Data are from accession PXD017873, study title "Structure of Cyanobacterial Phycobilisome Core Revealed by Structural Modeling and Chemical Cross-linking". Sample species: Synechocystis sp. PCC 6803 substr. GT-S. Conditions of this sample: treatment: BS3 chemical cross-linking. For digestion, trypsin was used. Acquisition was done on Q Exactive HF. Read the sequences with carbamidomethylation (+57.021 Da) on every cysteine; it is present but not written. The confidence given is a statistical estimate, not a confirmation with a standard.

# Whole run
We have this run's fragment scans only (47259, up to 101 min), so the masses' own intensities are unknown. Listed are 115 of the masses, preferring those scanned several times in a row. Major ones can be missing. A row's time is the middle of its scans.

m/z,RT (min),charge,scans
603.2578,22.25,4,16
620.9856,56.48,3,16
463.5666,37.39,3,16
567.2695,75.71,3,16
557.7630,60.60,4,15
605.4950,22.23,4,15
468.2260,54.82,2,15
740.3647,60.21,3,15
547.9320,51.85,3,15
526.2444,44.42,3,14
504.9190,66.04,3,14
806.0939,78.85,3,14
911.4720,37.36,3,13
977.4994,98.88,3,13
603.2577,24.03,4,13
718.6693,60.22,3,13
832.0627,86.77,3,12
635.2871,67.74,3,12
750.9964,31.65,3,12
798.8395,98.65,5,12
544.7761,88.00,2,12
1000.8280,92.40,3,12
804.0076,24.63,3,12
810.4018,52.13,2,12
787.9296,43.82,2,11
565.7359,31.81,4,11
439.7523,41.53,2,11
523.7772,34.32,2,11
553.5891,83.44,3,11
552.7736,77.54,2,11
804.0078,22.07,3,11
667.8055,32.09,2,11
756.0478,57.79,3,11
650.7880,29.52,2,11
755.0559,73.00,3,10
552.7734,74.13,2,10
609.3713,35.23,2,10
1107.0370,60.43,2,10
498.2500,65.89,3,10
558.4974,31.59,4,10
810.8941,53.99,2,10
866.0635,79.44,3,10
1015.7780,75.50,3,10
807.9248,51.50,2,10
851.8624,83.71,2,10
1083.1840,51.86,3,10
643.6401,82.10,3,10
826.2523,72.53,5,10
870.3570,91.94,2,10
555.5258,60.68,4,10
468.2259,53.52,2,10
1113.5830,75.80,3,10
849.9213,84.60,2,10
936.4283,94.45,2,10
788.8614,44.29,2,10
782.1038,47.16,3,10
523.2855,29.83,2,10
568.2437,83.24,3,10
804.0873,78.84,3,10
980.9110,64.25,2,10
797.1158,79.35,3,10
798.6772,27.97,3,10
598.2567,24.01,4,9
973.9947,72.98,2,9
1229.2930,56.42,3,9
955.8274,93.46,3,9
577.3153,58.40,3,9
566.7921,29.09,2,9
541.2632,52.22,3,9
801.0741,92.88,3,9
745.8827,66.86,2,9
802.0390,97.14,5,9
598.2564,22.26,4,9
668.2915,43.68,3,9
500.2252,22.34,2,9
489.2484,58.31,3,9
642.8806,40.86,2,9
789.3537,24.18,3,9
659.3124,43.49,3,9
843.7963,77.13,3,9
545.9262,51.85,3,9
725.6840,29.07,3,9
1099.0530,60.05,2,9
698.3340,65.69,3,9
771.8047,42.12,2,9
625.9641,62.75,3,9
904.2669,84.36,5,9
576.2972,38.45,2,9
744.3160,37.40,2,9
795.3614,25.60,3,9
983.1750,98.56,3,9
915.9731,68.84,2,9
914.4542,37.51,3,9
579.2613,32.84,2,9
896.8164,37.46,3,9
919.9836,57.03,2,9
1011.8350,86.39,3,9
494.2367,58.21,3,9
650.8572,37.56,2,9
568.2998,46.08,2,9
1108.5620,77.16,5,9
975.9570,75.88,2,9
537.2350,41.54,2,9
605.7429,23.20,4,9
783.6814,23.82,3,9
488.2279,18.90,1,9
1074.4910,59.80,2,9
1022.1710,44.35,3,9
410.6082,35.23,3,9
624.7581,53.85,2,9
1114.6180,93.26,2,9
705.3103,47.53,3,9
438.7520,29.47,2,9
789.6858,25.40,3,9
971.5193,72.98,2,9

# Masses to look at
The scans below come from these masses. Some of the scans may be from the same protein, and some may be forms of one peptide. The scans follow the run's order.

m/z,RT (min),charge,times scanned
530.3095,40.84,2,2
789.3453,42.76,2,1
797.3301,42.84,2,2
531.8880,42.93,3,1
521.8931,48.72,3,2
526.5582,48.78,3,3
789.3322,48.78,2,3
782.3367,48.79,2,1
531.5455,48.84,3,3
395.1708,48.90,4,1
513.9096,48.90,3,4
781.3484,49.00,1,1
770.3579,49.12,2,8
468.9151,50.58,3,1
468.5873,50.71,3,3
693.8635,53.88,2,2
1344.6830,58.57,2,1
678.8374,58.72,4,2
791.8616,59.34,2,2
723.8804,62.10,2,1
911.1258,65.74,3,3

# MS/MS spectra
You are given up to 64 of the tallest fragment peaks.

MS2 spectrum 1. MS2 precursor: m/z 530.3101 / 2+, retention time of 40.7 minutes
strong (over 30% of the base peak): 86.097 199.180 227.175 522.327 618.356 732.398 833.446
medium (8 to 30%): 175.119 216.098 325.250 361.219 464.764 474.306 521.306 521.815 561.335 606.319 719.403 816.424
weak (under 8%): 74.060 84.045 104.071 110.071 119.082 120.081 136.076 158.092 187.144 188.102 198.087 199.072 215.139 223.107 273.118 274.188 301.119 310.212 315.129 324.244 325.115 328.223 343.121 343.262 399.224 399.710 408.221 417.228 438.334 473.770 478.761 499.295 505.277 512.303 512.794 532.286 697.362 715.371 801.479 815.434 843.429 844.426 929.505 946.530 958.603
Candidate peptides:
1. LLTNGSISVR (confidence 99%)
Fragment annotation: 74.06 is immonium T, 86.10 is immonium L/I, 158.09 is y1-17, 175.12 is y1, 187.14 is internal-LT-28, 188.10 is internal-TN-28, 198.09 is internal-TN-18, 199.18 is a2, 215.14 is internal-LT, 216.10 is internal-TN, 227.18 is b2, 273.12 is internal-TNG, 274.19 is y2, 310.21 is b3-18, 328.22 is b3, 361.22 is y3, 408.22 is y8-18^2, 417.23 is y8^2, 464.76 is y9-18^2, 473.77 is y9^2, 474.31 is y4, 521.31 is p-18^2, 561.34 is y5, 618.36 is y6, 715.37 is y7-17, 732.40 is y7, 815.43 is y8-18, 816.42 is y8-17, 833.45 is y8, 929.51 is y9-17, 946.53 is y9

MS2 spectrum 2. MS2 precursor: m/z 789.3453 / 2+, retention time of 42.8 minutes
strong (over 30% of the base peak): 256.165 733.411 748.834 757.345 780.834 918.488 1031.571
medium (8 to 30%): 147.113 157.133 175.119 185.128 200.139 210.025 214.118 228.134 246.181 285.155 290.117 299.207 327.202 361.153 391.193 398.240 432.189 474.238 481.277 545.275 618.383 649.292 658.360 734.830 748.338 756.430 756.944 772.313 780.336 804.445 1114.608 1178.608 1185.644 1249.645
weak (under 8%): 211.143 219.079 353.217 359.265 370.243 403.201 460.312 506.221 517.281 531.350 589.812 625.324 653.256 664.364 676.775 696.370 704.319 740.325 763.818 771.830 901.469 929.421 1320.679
Candidate peptides:
1. QVLGNDYIM[+15.9949]DSER plus a sodium ion in place of a proton (+21.982 Da), site not determined (confidence 70%)
Fragment annotation: 175.12 is y1, 200.14 is a2, 228.13 is b2, 370.24 is a4, 391.19 is y3, 398.24 is b4, 506.22 is y4, 649.29 is b6, 653.26 is y5, 757.35 is p-64^2, 780.34 is p-18^2, 780.83 is p-17^2

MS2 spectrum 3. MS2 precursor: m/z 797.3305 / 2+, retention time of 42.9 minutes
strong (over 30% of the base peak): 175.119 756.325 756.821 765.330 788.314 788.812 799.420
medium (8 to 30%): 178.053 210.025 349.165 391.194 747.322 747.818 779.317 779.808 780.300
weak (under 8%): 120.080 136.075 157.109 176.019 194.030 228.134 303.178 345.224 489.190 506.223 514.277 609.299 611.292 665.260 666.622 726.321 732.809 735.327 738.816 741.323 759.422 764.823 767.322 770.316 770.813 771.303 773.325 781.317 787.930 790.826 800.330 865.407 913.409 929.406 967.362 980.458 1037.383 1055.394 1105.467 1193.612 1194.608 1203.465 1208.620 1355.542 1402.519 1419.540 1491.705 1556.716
Candidate peptides: no peptide assigned

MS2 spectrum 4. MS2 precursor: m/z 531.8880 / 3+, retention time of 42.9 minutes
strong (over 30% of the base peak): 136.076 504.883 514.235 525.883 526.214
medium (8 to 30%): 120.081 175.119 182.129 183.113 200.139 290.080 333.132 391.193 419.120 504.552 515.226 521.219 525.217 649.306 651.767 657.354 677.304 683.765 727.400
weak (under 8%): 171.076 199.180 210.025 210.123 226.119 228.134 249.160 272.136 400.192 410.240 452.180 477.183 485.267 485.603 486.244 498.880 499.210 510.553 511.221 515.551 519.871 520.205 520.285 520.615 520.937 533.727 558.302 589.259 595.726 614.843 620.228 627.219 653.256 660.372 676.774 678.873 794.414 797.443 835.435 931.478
Candidate peptides:
1. QVLGNDYIM[+15.9949]DSER plus a calcium ion in place of two protons (+37.947 Da), site not determined (confidence 25%)
Fragment annotation: 136.08 is immonium Y, 175.12 is y1, 200.14 is a2, 210.12 is b2-18, 228.13 is b2, 391.19 is y3, 510.55 is p-64^3, 525.88 is p-18^3, 526.21 is p-17^3, 589.26 is y5-64, 627.22 is y10^2, 651.77 is y11-64^2, 653.26 is y5, 683.77 is y11^2

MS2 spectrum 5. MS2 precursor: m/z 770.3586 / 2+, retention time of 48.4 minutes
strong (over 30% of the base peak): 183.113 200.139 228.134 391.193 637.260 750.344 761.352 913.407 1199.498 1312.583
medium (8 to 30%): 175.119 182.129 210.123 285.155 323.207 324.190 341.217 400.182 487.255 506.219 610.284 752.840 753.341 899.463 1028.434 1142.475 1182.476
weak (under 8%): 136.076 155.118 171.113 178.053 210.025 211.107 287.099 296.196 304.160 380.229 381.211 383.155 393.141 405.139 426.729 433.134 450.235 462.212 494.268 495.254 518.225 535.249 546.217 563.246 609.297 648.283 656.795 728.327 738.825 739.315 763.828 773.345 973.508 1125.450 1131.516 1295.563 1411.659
Candidate peptides:
1. QVLGNDYIMDSER (confidence 99%)
Fragment annotation: 136.08 is immonium Y, 171.11 is internal-LG, 175.12 is y1, 200.14 is a2, 210.12 is b2-18, 211.11 is b2-17, 228.13 is b2, 285.16 is internal-LGN, 287.10 is internal-GND, 304.16 is y2, 323.21 is b3-18, 324.19 is b3-17, 341.22 is b3, 380.23 is b4-18, 381.21 is b4-17, 391.19 is y3, 393.14 is internal-NDY, 400.18 is internal-LGND, 494.27 is b5-18, 495.25 is b5-17, 506.22 is y4, 609.30 is b6-18, 610.28 is b6-17, 637.26 is y5, 648.28 is y11-17^2, 656.80 is y11^2, 750.34 is y6, 761.35 is p-18^2, 773.35 is b7-17, 913.41 is y7, 1028.43 is y8, 1125.45 is y9-17, 1131.52 is b10-18, 1142.48 is y9, 1182.48 is y10-17, 1199.50 is y10, 1295.56 is y11-17, 1312.58 is y11, 1411.66 is y12

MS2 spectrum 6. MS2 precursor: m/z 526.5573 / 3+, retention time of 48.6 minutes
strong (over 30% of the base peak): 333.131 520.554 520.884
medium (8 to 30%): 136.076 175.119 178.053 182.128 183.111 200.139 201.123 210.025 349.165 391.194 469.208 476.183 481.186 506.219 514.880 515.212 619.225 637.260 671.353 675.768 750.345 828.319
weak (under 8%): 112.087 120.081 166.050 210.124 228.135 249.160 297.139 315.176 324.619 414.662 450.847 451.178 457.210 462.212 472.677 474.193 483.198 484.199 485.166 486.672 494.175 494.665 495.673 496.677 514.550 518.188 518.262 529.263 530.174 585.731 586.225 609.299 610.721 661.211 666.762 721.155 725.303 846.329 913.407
Relative to scan 5, the neutral mass is about 37.95 Da heavier. Recurring here: that scan's b2, y1, y3, y4, y5, y6 and y7. Moved by the same mass, divided by the ion's charge: that scan's y11^2 to 675.77.
Candidate peptides:
1. QVLGNDYIMDSER, carrying a calcium ion in place of two protons (+37.947 Da) at an undetermined site (confidence 90%)
Fragment annotation: 112.09 is immonium R-17, 136.08 is immonium Y, 175.12 is y1, 200.14 is a2, 210.12 is b2-18, 228.14 is b2, 391.19 is y3, 450.85 is y11^3, 451.18 is y11^3 iso1, 457.21 is y7^2, 506.22 is y4, 520.55 is p-18^3, 520.88 is p-17^3, 619.23 is y10^2, 637.26 is y5, 666.76 is y11-18^2, 675.77 is y11^2, 725.30 is y12^2, 750.35 is y6, 828.32 is b7, 913.41 is y7

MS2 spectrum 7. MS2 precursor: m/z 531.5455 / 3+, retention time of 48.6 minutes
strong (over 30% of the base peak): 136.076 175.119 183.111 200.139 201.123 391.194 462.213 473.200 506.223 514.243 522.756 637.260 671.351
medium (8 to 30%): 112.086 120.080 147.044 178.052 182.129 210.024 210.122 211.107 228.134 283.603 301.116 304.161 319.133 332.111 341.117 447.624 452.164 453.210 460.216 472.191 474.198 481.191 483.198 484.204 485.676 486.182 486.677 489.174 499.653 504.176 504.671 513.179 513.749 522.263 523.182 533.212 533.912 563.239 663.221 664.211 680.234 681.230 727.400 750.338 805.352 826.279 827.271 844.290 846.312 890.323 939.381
Compared with scan 5, the neutral mass is about 52.91 Da heavier. The peaks in common include scan 5's b2, y1, y2, y3, y4, y5 and y6.
Candidate peptides:
1. QVLGNDYIMDSER plus an iron(III) ion in place of three protons (+52.911 Da), site not determined (confidence 90%)
Fragment annotation: 112.09 is immonium R-17, 136.08 is immonium Y, 175.12 is y1, 200.14 is a2, 210.12 is b2-18, 211.11 is b2-17, 228.13 is b2, 304.16 is y2, 319.13 is y5^2, 391.19 is y3, 506.22 is y4, 637.26 is y5, 750.34 is y6

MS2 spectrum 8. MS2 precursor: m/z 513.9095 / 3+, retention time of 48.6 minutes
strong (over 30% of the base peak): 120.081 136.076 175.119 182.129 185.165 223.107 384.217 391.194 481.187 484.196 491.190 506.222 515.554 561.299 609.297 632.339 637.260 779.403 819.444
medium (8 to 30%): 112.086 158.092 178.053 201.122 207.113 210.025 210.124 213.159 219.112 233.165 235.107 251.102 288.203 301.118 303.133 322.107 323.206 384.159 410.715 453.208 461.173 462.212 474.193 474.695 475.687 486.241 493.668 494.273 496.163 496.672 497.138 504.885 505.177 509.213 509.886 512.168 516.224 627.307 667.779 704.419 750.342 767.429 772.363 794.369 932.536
Same neutral mass as scan 5, at another charge and at about the same time. Recurring here: that scan's y1, y3, y4, y5 and y6.
Candidate peptides:
1. QVLGNDYIMDSER (confidence 99%)
Fragment annotation: 112.09 is immonium R-17, 136.08 is immonium Y, 158.09 is y1-17, 175.12 is y1, 210.12 is b2-18, 323.21 is b3-18, 391.19 is y3, 494.27 is b5-18, 506.22 is y4, 609.30 is b6-18, 627.31 is b6, 637.26 is y5, 750.34 is y6, 772.36 is b7-18

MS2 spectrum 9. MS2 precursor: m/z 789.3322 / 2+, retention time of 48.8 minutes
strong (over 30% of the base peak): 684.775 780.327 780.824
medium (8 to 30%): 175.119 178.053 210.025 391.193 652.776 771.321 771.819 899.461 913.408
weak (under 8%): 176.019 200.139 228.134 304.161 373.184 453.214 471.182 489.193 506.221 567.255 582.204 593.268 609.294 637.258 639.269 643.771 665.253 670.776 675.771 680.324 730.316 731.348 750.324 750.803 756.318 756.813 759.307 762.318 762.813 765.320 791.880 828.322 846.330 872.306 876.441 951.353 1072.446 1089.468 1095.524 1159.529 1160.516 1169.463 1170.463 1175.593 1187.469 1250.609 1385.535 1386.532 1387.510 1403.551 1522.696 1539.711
Same neutral mass as scan 6, at another charge and at about the same time. The peaks in common include scan 6's b2, b7, y1, y3, y4, y5, y7 and y11^2.
Candidate peptides:
1. QVLGNDYIMDSER and a calcium ion in place of two protons (+37.947 Da), position not fixed by the fragments (confidence 90%)
Fragment annotation: 175.12 is y1, 200.14 is a2, 228.13 is b2, 304.16 is y2, 373.18 is y3-18, 391.19 is y3, 489.19 is y4-17, 506.22 is y4, 582.20 is y9-17^2, 637.26 is y5, 665.25 is b6, 675.77 is y11^2, 780.33 is p-18^2, 780.82 is p-17^2, 828.32 is b7, 913.41 is y7, 1072.45 is b9, 1169.46 is b10-18, 1187.47 is b10, 1385.54 is b12-18, 1386.53 is b12-17, 1403.55 is b12

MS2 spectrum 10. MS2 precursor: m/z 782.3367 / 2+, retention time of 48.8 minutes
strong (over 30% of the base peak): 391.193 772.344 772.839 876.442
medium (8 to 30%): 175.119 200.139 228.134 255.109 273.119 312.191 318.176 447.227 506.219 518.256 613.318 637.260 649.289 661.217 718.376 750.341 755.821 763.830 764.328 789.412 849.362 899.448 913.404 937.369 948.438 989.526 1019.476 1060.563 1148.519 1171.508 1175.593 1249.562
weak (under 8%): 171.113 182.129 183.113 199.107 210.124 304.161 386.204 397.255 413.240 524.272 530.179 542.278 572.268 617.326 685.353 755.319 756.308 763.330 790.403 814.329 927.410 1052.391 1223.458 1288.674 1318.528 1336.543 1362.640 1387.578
Against scan 8, this peptide measures about 23.95 Da heavier. Shared peaks include scan 8's y1, y3, y4, y5 and y6.
Candidate peptides:
1. QVLGNDYIMDSER plus an aluminium ion in place of three protons (+23.958 Da), site not determined (confidence 90%)
Fragment annotation: 175.12 is y1, 200.14 is a2, 210.12 is b2-18, 228.13 is b2, 304.16 is y2, 391.19 is y3, 506.22 is y4, 530.18 is internal-ND[+23.9581]YI, 637.26 is y5, 750.34 is y6, 814.33 is b7, 913.40 is y7, 927.41 is b8, 1052.39 is y8, 1223.46 is y10, 1318.53 is y11-18, 1336.54 is y11

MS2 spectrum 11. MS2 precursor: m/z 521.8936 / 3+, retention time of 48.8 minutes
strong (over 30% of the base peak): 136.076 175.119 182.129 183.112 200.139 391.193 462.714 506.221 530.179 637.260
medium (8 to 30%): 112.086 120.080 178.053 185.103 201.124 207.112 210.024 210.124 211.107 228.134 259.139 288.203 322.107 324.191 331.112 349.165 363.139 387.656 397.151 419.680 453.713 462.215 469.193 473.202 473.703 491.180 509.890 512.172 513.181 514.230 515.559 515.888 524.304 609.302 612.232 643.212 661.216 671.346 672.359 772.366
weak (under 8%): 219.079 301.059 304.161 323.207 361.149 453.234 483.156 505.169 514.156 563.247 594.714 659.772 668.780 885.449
The same neutral mass as scan 10, in a different charge state and at about the same time. A modification may sit on another residue here, which would move the fragments between the two sites. The peaks in common include that scan's b2, y1, y2 and y3.
Candidate peptides:
1. QVLGNDYIMDSER + an aluminium ion in place of three protons (+23.958 Da) (site open) (confidence 90%)
Fragment annotation: 112.09 is immonium R-17, 136.08 is immonium Y, 175.12 is y1, 200.14 is a2, 210.12 is b2-18, 211.11 is b2-17, 228.13 is b2, 304.16 is y2, 322.11 is y5-18^2, 323.21 is b3-18, 324.19 is b3-17, 331.11 is y5^2, 387.66 is y6^2, 391.19 is y3, 506.22 is internal-NDYI, 512.17 is y4-18, 515.89 is p-18^3, 530.18 is y4, 609.30 is b6-18, 612.23 is y10^2, 643.21 is y5-18, 659.77 is y11-18^2, 661.22 is y5, 668.78 is y11^2, 772.37 is b7-18, 885.45 is b8-18

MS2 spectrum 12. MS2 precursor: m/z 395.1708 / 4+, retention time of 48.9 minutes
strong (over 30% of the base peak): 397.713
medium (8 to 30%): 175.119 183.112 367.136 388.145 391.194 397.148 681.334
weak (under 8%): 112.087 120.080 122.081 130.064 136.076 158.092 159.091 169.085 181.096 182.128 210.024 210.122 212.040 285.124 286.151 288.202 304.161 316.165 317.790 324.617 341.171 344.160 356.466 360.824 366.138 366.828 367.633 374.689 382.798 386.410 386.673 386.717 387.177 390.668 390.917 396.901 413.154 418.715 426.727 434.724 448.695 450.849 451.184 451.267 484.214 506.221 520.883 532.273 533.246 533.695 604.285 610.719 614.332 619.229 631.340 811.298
The same neutral mass as scan 6, in a different charge state and at about the same time. Recurring here: scan 6's y1, y3, y4 and y10^2.
Candidate peptides:
1. QVLGNDYIMDSER, carrying a calcium ion in place of two protons (+37.947 Da) at an undetermined site (confidence 90%)
Fragment annotation: 112.09 is immonium R-17, 136.08 is immonium Y, 158.09 is y1-17, 175.12 is y1, 210.12 is b2-18, 286.15 is y2-18, 304.16 is y2, 390.67 is p-18^4, 390.92 is p-17^4, 391.19 is y3, 448.70 is y7-17^2, 506.22 is y4, 533.70 is y8^2, 610.72 is y10-17^2, 619.23 is y10^2, 811.30 is b7-17

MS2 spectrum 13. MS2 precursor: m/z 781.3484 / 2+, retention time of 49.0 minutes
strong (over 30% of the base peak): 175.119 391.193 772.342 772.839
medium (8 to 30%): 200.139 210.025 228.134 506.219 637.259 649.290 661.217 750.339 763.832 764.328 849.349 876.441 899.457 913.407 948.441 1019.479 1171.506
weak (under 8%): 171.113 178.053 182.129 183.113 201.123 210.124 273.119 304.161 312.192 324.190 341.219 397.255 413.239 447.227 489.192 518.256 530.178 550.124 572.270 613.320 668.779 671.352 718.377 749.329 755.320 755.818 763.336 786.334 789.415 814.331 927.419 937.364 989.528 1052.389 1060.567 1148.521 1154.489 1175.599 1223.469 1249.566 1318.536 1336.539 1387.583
Compared with scan 8, the neutral mass is about 21.98 Da heavier. Recurring here: that scan's y1, y3, y4, y5 and y6. Moved by the same mass: that scan's b6 to 649.29.
Candidate peptides:
1. QVLGNDYIMDSER plus a sodium ion in place of a proton (+21.982 Da), site not determined (confidence 90%)
Fragment annotation: 171.11 is internal-LG, 175.12 is y1, 200.14 is a2, 210.12 is b2-18, 228.13 is b2, 304.16 is y2, 324.19 is b3-17, 341.22 is b3, 391.19 is y3, 489.19 is y4-17, 506.22 is y4, 637.26 is y5, 649.29 is b6, 750.34 is y6, 772.34 is p-18^2, 772.84 is p-17^2, 913.41 is y7, 1154.49 is b10-17, 1171.51 is b10, 1387.58 is b12

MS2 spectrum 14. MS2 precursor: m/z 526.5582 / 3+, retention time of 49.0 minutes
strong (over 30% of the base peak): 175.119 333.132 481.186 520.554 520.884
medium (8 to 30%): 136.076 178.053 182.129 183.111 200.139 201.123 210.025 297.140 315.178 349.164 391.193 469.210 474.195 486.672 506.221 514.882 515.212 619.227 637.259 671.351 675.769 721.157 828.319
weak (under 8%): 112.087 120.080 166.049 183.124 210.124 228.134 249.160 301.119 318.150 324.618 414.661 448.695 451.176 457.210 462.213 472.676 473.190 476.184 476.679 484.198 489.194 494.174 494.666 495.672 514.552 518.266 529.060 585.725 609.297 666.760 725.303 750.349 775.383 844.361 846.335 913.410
Same neutral mass as scan 12, at another charge and at about the same time. Recurring here: that scan's y1, y3, y4 and y10^2.
Candidate peptides:
1. QVLGNDYIMDSER with a calcium ion in place of two protons (+37.947 Da) (unlocalised) (confidence 90%)
Fragment annotation: 112.09 is immonium R-17, 136.08 is immonium Y, 175.12 is y1, 200.14 is a2, 210.12 is b2-18, 228.13 is b2, 391.19 is y3, 448.70 is y7-17^2, 457.21 is y7^2, 489.19 is y4-17, 506.22 is y4, 520.55 is p-18^3, 520.88 is p-17^3, 619.23 is y10^2, 637.26 is y5, 666.76 is y11-18^2, 675.77 is y11^2, 725.30 is y12^2, 750.35 is y6, 828.32 is b7, 913.41 is y7

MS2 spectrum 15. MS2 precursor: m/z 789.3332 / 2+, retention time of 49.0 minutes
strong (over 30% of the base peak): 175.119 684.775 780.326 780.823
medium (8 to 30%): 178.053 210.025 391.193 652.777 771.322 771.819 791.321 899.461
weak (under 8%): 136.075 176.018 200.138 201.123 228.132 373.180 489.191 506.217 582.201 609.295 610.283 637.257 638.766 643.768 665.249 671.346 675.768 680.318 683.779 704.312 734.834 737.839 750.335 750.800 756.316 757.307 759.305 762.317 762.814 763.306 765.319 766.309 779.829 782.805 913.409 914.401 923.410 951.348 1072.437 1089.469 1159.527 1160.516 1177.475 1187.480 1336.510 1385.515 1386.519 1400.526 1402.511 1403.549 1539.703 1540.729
The same neutral mass as scan 14, in a different charge state and at about the same time. Shared peaks include scan 14's b2, y1, y3, y4, y5, y6, y7 and y11^2.
Candidate peptides:
1. QVLGNDYIMDSER with a calcium ion in place of two protons (+37.947 Da); the site is not settled (confidence 90%)
Fragment annotation: 136.08 is immonium Y, 175.12 is y1, 200.14 is a2, 228.13 is b2, 373.18 is y3-18, 391.19 is y3, 489.19 is y4-17, 506.22 is y4, 582.20 is y9-17^2, 637.26 is y5, 665.25 is b6, 675.77 is y11^2, 750.34 is y6, 780.33 is p-18^2, 780.82 is p-17^2, 913.41 is y7, 923.41 is b8-18, 1072.44 is b9, 1187.48 is b10, 1385.52 is b12-18, 1386.52 is b12-17, 1403.55 is b12

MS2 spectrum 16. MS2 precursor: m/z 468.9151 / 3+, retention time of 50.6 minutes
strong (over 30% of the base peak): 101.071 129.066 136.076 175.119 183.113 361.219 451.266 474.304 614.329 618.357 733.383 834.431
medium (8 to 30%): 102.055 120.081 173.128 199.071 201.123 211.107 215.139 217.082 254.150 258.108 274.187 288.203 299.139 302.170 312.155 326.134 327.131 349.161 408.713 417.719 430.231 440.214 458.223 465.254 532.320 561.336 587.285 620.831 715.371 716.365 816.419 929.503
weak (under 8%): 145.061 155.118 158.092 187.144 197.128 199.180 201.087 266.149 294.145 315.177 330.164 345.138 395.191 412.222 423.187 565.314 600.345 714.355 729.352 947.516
Against scan 1, the neutral mass is about 345.12 Da heavier. Recurring here: scan 1's y1, y2, y3, y4, y5 and y6.
Candidate peptides:
1. GAESLLTN[+0.9840]GSISVR (confidence 99%)
Fragment annotation: 101.07 is a2, 102.06 is immonium E, 129.07 is b2, 145.06 is internal-GS, 158.09 is y1-17, 173.13 is internal-SL-28, 175.12 is y1, 183.11 is internal-SL-18, 187.14 is internal-LT-28, 197.13 is internal-LT-18, 199.07 is internal-ES-18, 201.09 is internal-AE, 201.12 is internal-SL, 215.14 is internal-LT, 217.08 is internal-ES, 258.11 is b3, 274.19 is y2, 312.16 is internal-ESL-18, 327.13 is b4-18, 330.16 is internal-ESL, 345.14 is b4, 361.22 is y3, 408.71 is y8-18^2, 417.72 is y8^2, 430.23 is a5, 440.21 is b5-18, 458.22 is b5, 465.25 is y9-18^2, 474.30 is y4, 561.34 is y5, 565.31 is y11-18^2, 600.35 is y6-18, 618.36 is y6, 715.37 is y7-18, 733.38 is y7, 816.42 is y8-18, 834.43 is y8, 929.50 is y9-18, 947.52 is y9

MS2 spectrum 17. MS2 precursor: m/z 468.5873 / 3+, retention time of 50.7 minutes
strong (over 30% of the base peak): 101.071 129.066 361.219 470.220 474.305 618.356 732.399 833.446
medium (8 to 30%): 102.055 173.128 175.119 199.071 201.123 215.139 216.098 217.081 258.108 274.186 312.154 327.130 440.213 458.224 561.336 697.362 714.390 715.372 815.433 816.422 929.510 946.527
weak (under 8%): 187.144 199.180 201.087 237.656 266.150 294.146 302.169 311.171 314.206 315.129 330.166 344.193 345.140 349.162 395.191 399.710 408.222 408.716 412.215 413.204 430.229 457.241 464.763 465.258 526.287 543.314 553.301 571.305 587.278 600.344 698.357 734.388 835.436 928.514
Compared with scan 16, this peptide measures about 0.98 Da lighter. Shared peaks include scan 16's b4, b5, y1, y2, y3, y4, y5 and y6. Moved by the same mass: scan 16's y7 to 732.40, y8 to 833.45, y9 to 946.53.
Candidate peptides:
1. GAESLLTNGSISVR (confidence 99%)
Fragment annotation: 101.07 is a2, 102.06 is immonium E, 129.07 is b2, 173.13 is internal-SL-28, 175.12 is y1, 187.14 is internal-LT-28, 199.07 is internal-ES-18, 201.09 is internal-AE, 201.12 is internal-SL, 215.14 is internal-LT, 216.10 is internal-TN, 217.08 is internal-ES, 237.66 is y4^2, 258.11 is b3, 274.19 is y2, 312.15 is internal-ESL-18, 314.21 is internal-SLL, 327.13 is b4-18, 330.17 is internal-ESL, 344.19 is y3-17, 345.14 is b4, 361.22 is y3, 408.22 is y8-18^2, 408.72 is y8-17^2, 430.23 is a5, 440.21 is b5-18, 458.22 is b5, 464.76 is y9-18^2, 465.26 is y9-17^2, 474.31 is y4, 543.31 is a6, 553.30 is b6-18, 561.34 is y5, 571.31 is b6, 600.34 is y6-18, 618.36 is y6, 714.39 is y7-18, 715.37 is y7-17, 732.40 is y7, 815.43 is y8-18, 816.42 is y8-17, 833.45 is y8, 928.51 is y9-18, 929.51 is y9-17, 946.53 is y9

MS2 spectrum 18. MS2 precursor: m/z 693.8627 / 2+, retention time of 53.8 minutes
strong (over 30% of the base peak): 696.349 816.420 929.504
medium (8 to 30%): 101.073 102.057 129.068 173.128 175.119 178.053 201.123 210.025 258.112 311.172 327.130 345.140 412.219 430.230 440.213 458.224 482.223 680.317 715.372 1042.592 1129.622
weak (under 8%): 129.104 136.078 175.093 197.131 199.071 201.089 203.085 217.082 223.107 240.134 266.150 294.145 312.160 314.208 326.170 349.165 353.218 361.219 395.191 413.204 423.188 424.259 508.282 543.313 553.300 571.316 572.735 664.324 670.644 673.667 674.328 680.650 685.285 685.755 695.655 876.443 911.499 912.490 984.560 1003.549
Compared with scan 17, this peptide measures about 17.03 Da lighter. The peaks in common include that scan's b2, b3, b4, b5, y1 and y3. Shifted by that mass: that scan's y7 to 715.37, y8 to 816.42, y9 to 929.50.
Candidate peptides:
1. GAESLLTN[-17.0265]GSISVR (confidence 70%)
Fragment annotation: 101.07 is a2, 129.07 is b2, 173.13 is internal-SL-28, 175.12 is y1, 199.07 is internal-TN[-17.0265], 201.12 is internal-SL, 217.08 is internal-ES, 258.11 is b3, 314.21 is internal-SLL, 327.13 is b4-18, 345.14 is b4, 361.22 is y3, 430.23 is a5, 440.21 is b5-18, 458.22 is b5, 553.30 is b6-18, 715.37 is y7, 816.42 is y8, 911.50 is y9-18, 929.50 is y9, 1042.59 is y10, 1129.62 is y11

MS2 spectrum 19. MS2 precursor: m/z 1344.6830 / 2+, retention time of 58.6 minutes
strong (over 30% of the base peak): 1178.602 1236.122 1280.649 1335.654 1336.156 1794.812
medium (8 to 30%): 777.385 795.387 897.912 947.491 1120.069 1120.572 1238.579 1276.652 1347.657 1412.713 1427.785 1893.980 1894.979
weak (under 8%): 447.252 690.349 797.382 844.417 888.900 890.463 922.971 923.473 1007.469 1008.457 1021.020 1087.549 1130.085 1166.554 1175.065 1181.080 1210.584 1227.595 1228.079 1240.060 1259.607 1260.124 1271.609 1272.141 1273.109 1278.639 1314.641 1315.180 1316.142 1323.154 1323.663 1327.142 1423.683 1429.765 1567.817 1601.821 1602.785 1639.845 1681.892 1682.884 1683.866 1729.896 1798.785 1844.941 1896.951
Candidate peptides:
1. LGVAPYNESRPVELRPDFSLDDAK (confidence 90%)
Fragment annotation: 777.39 is y7-18, 795.39 is y7, 844.42 is b8, 922.97 is y16^2, 923.47 is y16^2 iso1, 947.49 is b17^2, 1007.47 is y9, 1021.02 is b18^2, 1087.55 is b10, 1178.60 is b21^2, 1227.60 is b22-17^2, 1236.12 is b22^2, 1259.61 is y11-17, 1271.61 is b23^2, 1276.65 is y11, 1335.65 is p-18^2, 1336.16 is p-17^2, 1412.71 is b13, 1601.82 is y14, 1681.89 is b15, 1682.88 is b15 iso1, 1844.94 is y16, 1893.98 is b17, 1894.98 is b17 iso1

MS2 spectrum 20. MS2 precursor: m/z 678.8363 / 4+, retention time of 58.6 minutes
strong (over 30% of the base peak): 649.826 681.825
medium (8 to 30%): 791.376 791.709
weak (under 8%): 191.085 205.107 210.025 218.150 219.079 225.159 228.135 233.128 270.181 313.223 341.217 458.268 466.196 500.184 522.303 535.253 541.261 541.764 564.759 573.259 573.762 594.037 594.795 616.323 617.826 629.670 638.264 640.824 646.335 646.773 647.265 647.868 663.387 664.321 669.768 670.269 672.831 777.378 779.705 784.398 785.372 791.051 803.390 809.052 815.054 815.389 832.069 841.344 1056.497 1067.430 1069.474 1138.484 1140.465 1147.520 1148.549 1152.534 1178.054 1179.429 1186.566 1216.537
Candidate peptides:
1. LGVAPYNESRPVELRPDFSLDDAK with an aluminium ion in place of three protons (+23.958 Da) (unlocalised) (confidence 25%)
Fragment annotation: 218.15 is y2, 270.18 is b3, 313.22 is a4, 341.22 is b4, 791.38 is y20^3, 791.71 is y20^3 iso1, 815.05 is y21^3, 815.39 is y21^3 iso1, 1056.50 is y18^2, 1178.05 is y20-17^2, 1186.57 is y20^2

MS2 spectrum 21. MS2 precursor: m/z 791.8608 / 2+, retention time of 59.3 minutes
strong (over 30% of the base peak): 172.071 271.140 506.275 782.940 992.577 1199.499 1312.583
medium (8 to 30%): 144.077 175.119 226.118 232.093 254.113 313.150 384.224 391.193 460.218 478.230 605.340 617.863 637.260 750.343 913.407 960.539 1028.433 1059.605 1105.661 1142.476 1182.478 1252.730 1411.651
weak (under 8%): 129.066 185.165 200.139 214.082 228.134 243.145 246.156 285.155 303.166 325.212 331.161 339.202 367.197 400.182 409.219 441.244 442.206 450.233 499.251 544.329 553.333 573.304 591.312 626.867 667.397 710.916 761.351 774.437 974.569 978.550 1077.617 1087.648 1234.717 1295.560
Relative to scan 8, this peptide measures about 43.00 Da heavier. Shared peaks include scan 8's y1, y3, y5 and y6.
Candidate peptides:
1. [+43.0058]-QVLGNDYIMDSER (confidence 90%)
Fragment annotation: 144.08 is a1, 172.07 is b1, 175.12 is y1, 243.15 is a2, 254.11 is b2-17, 271.14 is b2, 285.16 is internal-LGN, 367.20 is b3-17, 384.22 is b3, 391.19 is y3, 400.18 is internal-LGND, 441.24 is b4, 637.26 is y5, 750.34 is y6, 913.41 is y7, 1028.43 is y8, 1142.48 is y9, 1182.48 is y10-17, 1199.50 is y10, 1295.56 is y11-17, 1312.58 is y11, 1411.65 is y12

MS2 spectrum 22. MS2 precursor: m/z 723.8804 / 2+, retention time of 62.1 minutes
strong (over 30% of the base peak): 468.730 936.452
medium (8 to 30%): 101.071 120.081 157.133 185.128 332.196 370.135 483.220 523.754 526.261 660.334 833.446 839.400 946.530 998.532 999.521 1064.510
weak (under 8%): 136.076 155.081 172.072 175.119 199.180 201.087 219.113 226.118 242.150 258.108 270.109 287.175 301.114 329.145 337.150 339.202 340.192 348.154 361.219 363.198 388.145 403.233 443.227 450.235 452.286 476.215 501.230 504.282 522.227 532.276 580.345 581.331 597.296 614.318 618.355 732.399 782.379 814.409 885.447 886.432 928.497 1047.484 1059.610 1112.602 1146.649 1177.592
Against scan 17, the neutral mass is about 43.01 Da heavier. Shared peaks include scan 17's y1, y3, y6, y7, y8 and y9. Shifted by that mass: scan 17's b2 to 172.07, b3 to 301.11, b4 to 388.15, b5 to 501.23, b6 to 614.32.
Candidate peptides:
1. [+43.0058]-GAESLLTNGSISVR (confidence 85%)
Fragment annotation: 172.07 is b2, 175.12 is y1, 301.11 is b3, 361.22 is y3, 370.14 is b4-18, 388.15 is b4, 483.22 is b5-18, 501.23 is b5, 614.32 is b6, 618.36 is y6, 732.40 is y7, 833.45 is y8, 886.43 is b9, 946.53 is y9, 1059.61 is y10, 1146.65 is y11

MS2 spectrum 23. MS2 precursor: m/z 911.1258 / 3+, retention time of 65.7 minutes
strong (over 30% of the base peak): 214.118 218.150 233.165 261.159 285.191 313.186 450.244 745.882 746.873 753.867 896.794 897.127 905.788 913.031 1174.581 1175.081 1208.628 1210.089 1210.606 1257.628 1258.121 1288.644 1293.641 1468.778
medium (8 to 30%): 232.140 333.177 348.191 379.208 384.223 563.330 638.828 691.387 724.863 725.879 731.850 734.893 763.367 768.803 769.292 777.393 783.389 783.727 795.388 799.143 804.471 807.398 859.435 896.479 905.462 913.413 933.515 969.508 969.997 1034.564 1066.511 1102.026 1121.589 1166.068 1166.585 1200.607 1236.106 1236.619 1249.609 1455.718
Candidate peptides:
1. [+43.0058]-LGVAPYNESRPVELRPDFSLDDAK (confidence 40%)
Fragment annotation: 214.12 is b2, 218.15 is y2, 285.19 is a3, 313.19 is b3, 333.18 is y3, 348.19 is internal-FSL, 384.22 is b4, 638.83 is y11^2, 795.39 is y7, 1166.07 is y20-17^2, 1174.58 is y20^2, 1175.08 is y20^2 iso1, 1210.09 is y21^2, 1455.72 is b13

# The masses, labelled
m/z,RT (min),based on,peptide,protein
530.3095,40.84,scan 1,LLTNGSISVR,cpcC1
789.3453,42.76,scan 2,"QVLGNDYIM[+15.9949]DSER plus a sodium ion in place of a proton (+21.982 Da), site not determined (uncertain)","cpcC1, if the peptide is right"
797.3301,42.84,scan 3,unlabelled,-
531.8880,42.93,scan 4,QVLGNDYIM[+15.9949]DSER with a calcium ion in place of two protons (+37.947 Da); the site is not settled (only a guess),"cpcC1, if the peptide is right"
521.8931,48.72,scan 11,QVLGNDYIMDSER + an aluminium ion in place of three protons (+23.958 Da) (site open),cpcC1
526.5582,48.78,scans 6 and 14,QVLGNDYIMDSER with a calcium ion in place of two protons (+37.947 Da) (unlocalised),cpcC1
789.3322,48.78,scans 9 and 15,"QVLGNDYIMDSER and a calcium ion in place of two protons (+37.947 Da), position not fixed by the fragments",cpcC1
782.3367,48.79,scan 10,QVLGNDYIMDSER with an aluminium ion in place of three protons (+23.958 Da) (unlocalised),cpcC1
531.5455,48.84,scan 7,"QVLGNDYIMDSER plus an iron(III) ion in place of three protons (+52.911 Da), site not determined",cpcC1
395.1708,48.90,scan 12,"QVLGNDYIMDSER plus a calcium ion in place of two protons (+37.947 Da), site not determined",cpcC1
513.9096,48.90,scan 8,QVLGNDYIMDSER,cpcC1
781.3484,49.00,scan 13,"QVLGNDYIMDSER and a sodium ion in place of a proton (+21.982 Da), position not fixed by the fragments",cpcC1
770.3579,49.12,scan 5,QVLGNDYIMDSER,cpcC1
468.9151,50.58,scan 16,GAESLLTN[+0.9840]GSISVR,cpcC1
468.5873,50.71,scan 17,GAESLLTNGSISVR,cpcC1
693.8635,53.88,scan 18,GAESLLTN[-17.0265]GSISVR (uncertain),"cpcC1, if the peptide is right"
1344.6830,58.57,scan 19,LGVAPYNESRPVELRPDFSLDDAK,cpcC1
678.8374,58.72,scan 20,"LGVAPYNESRPVELRPDFSLDDAK, carrying an aluminium ion in place of three protons (+23.958 Da) at an undetermined site (only a guess)","cpcC1, if the peptide is right"
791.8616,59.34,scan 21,[+43.0058]-QVLGNDYIMDSER,cpcC1
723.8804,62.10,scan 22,[+43.0058]-GAESLLTNGSISVR,cpcC1
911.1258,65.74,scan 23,[+43.0058]-LGVAPYNESRPVELRPDFSLDDAK (only a guess),"cpcC1, if the peptide is right"

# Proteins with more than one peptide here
- Scans 1, 5, 6, 7, 8, 9, 10, 11, 12, 13, 14, 15, 16, 17, 19, 21 and 22: 4 peptides of Phycobilisome 32.1 kDa linker polypeptide, phycocyanin-associated, rod 1 (cpcC1, P73203). These scans cover residues 10-33, 42-54 and 57-70 of its 291 residues. Scans 2, 4, 18, 20 and 23 may belong here too.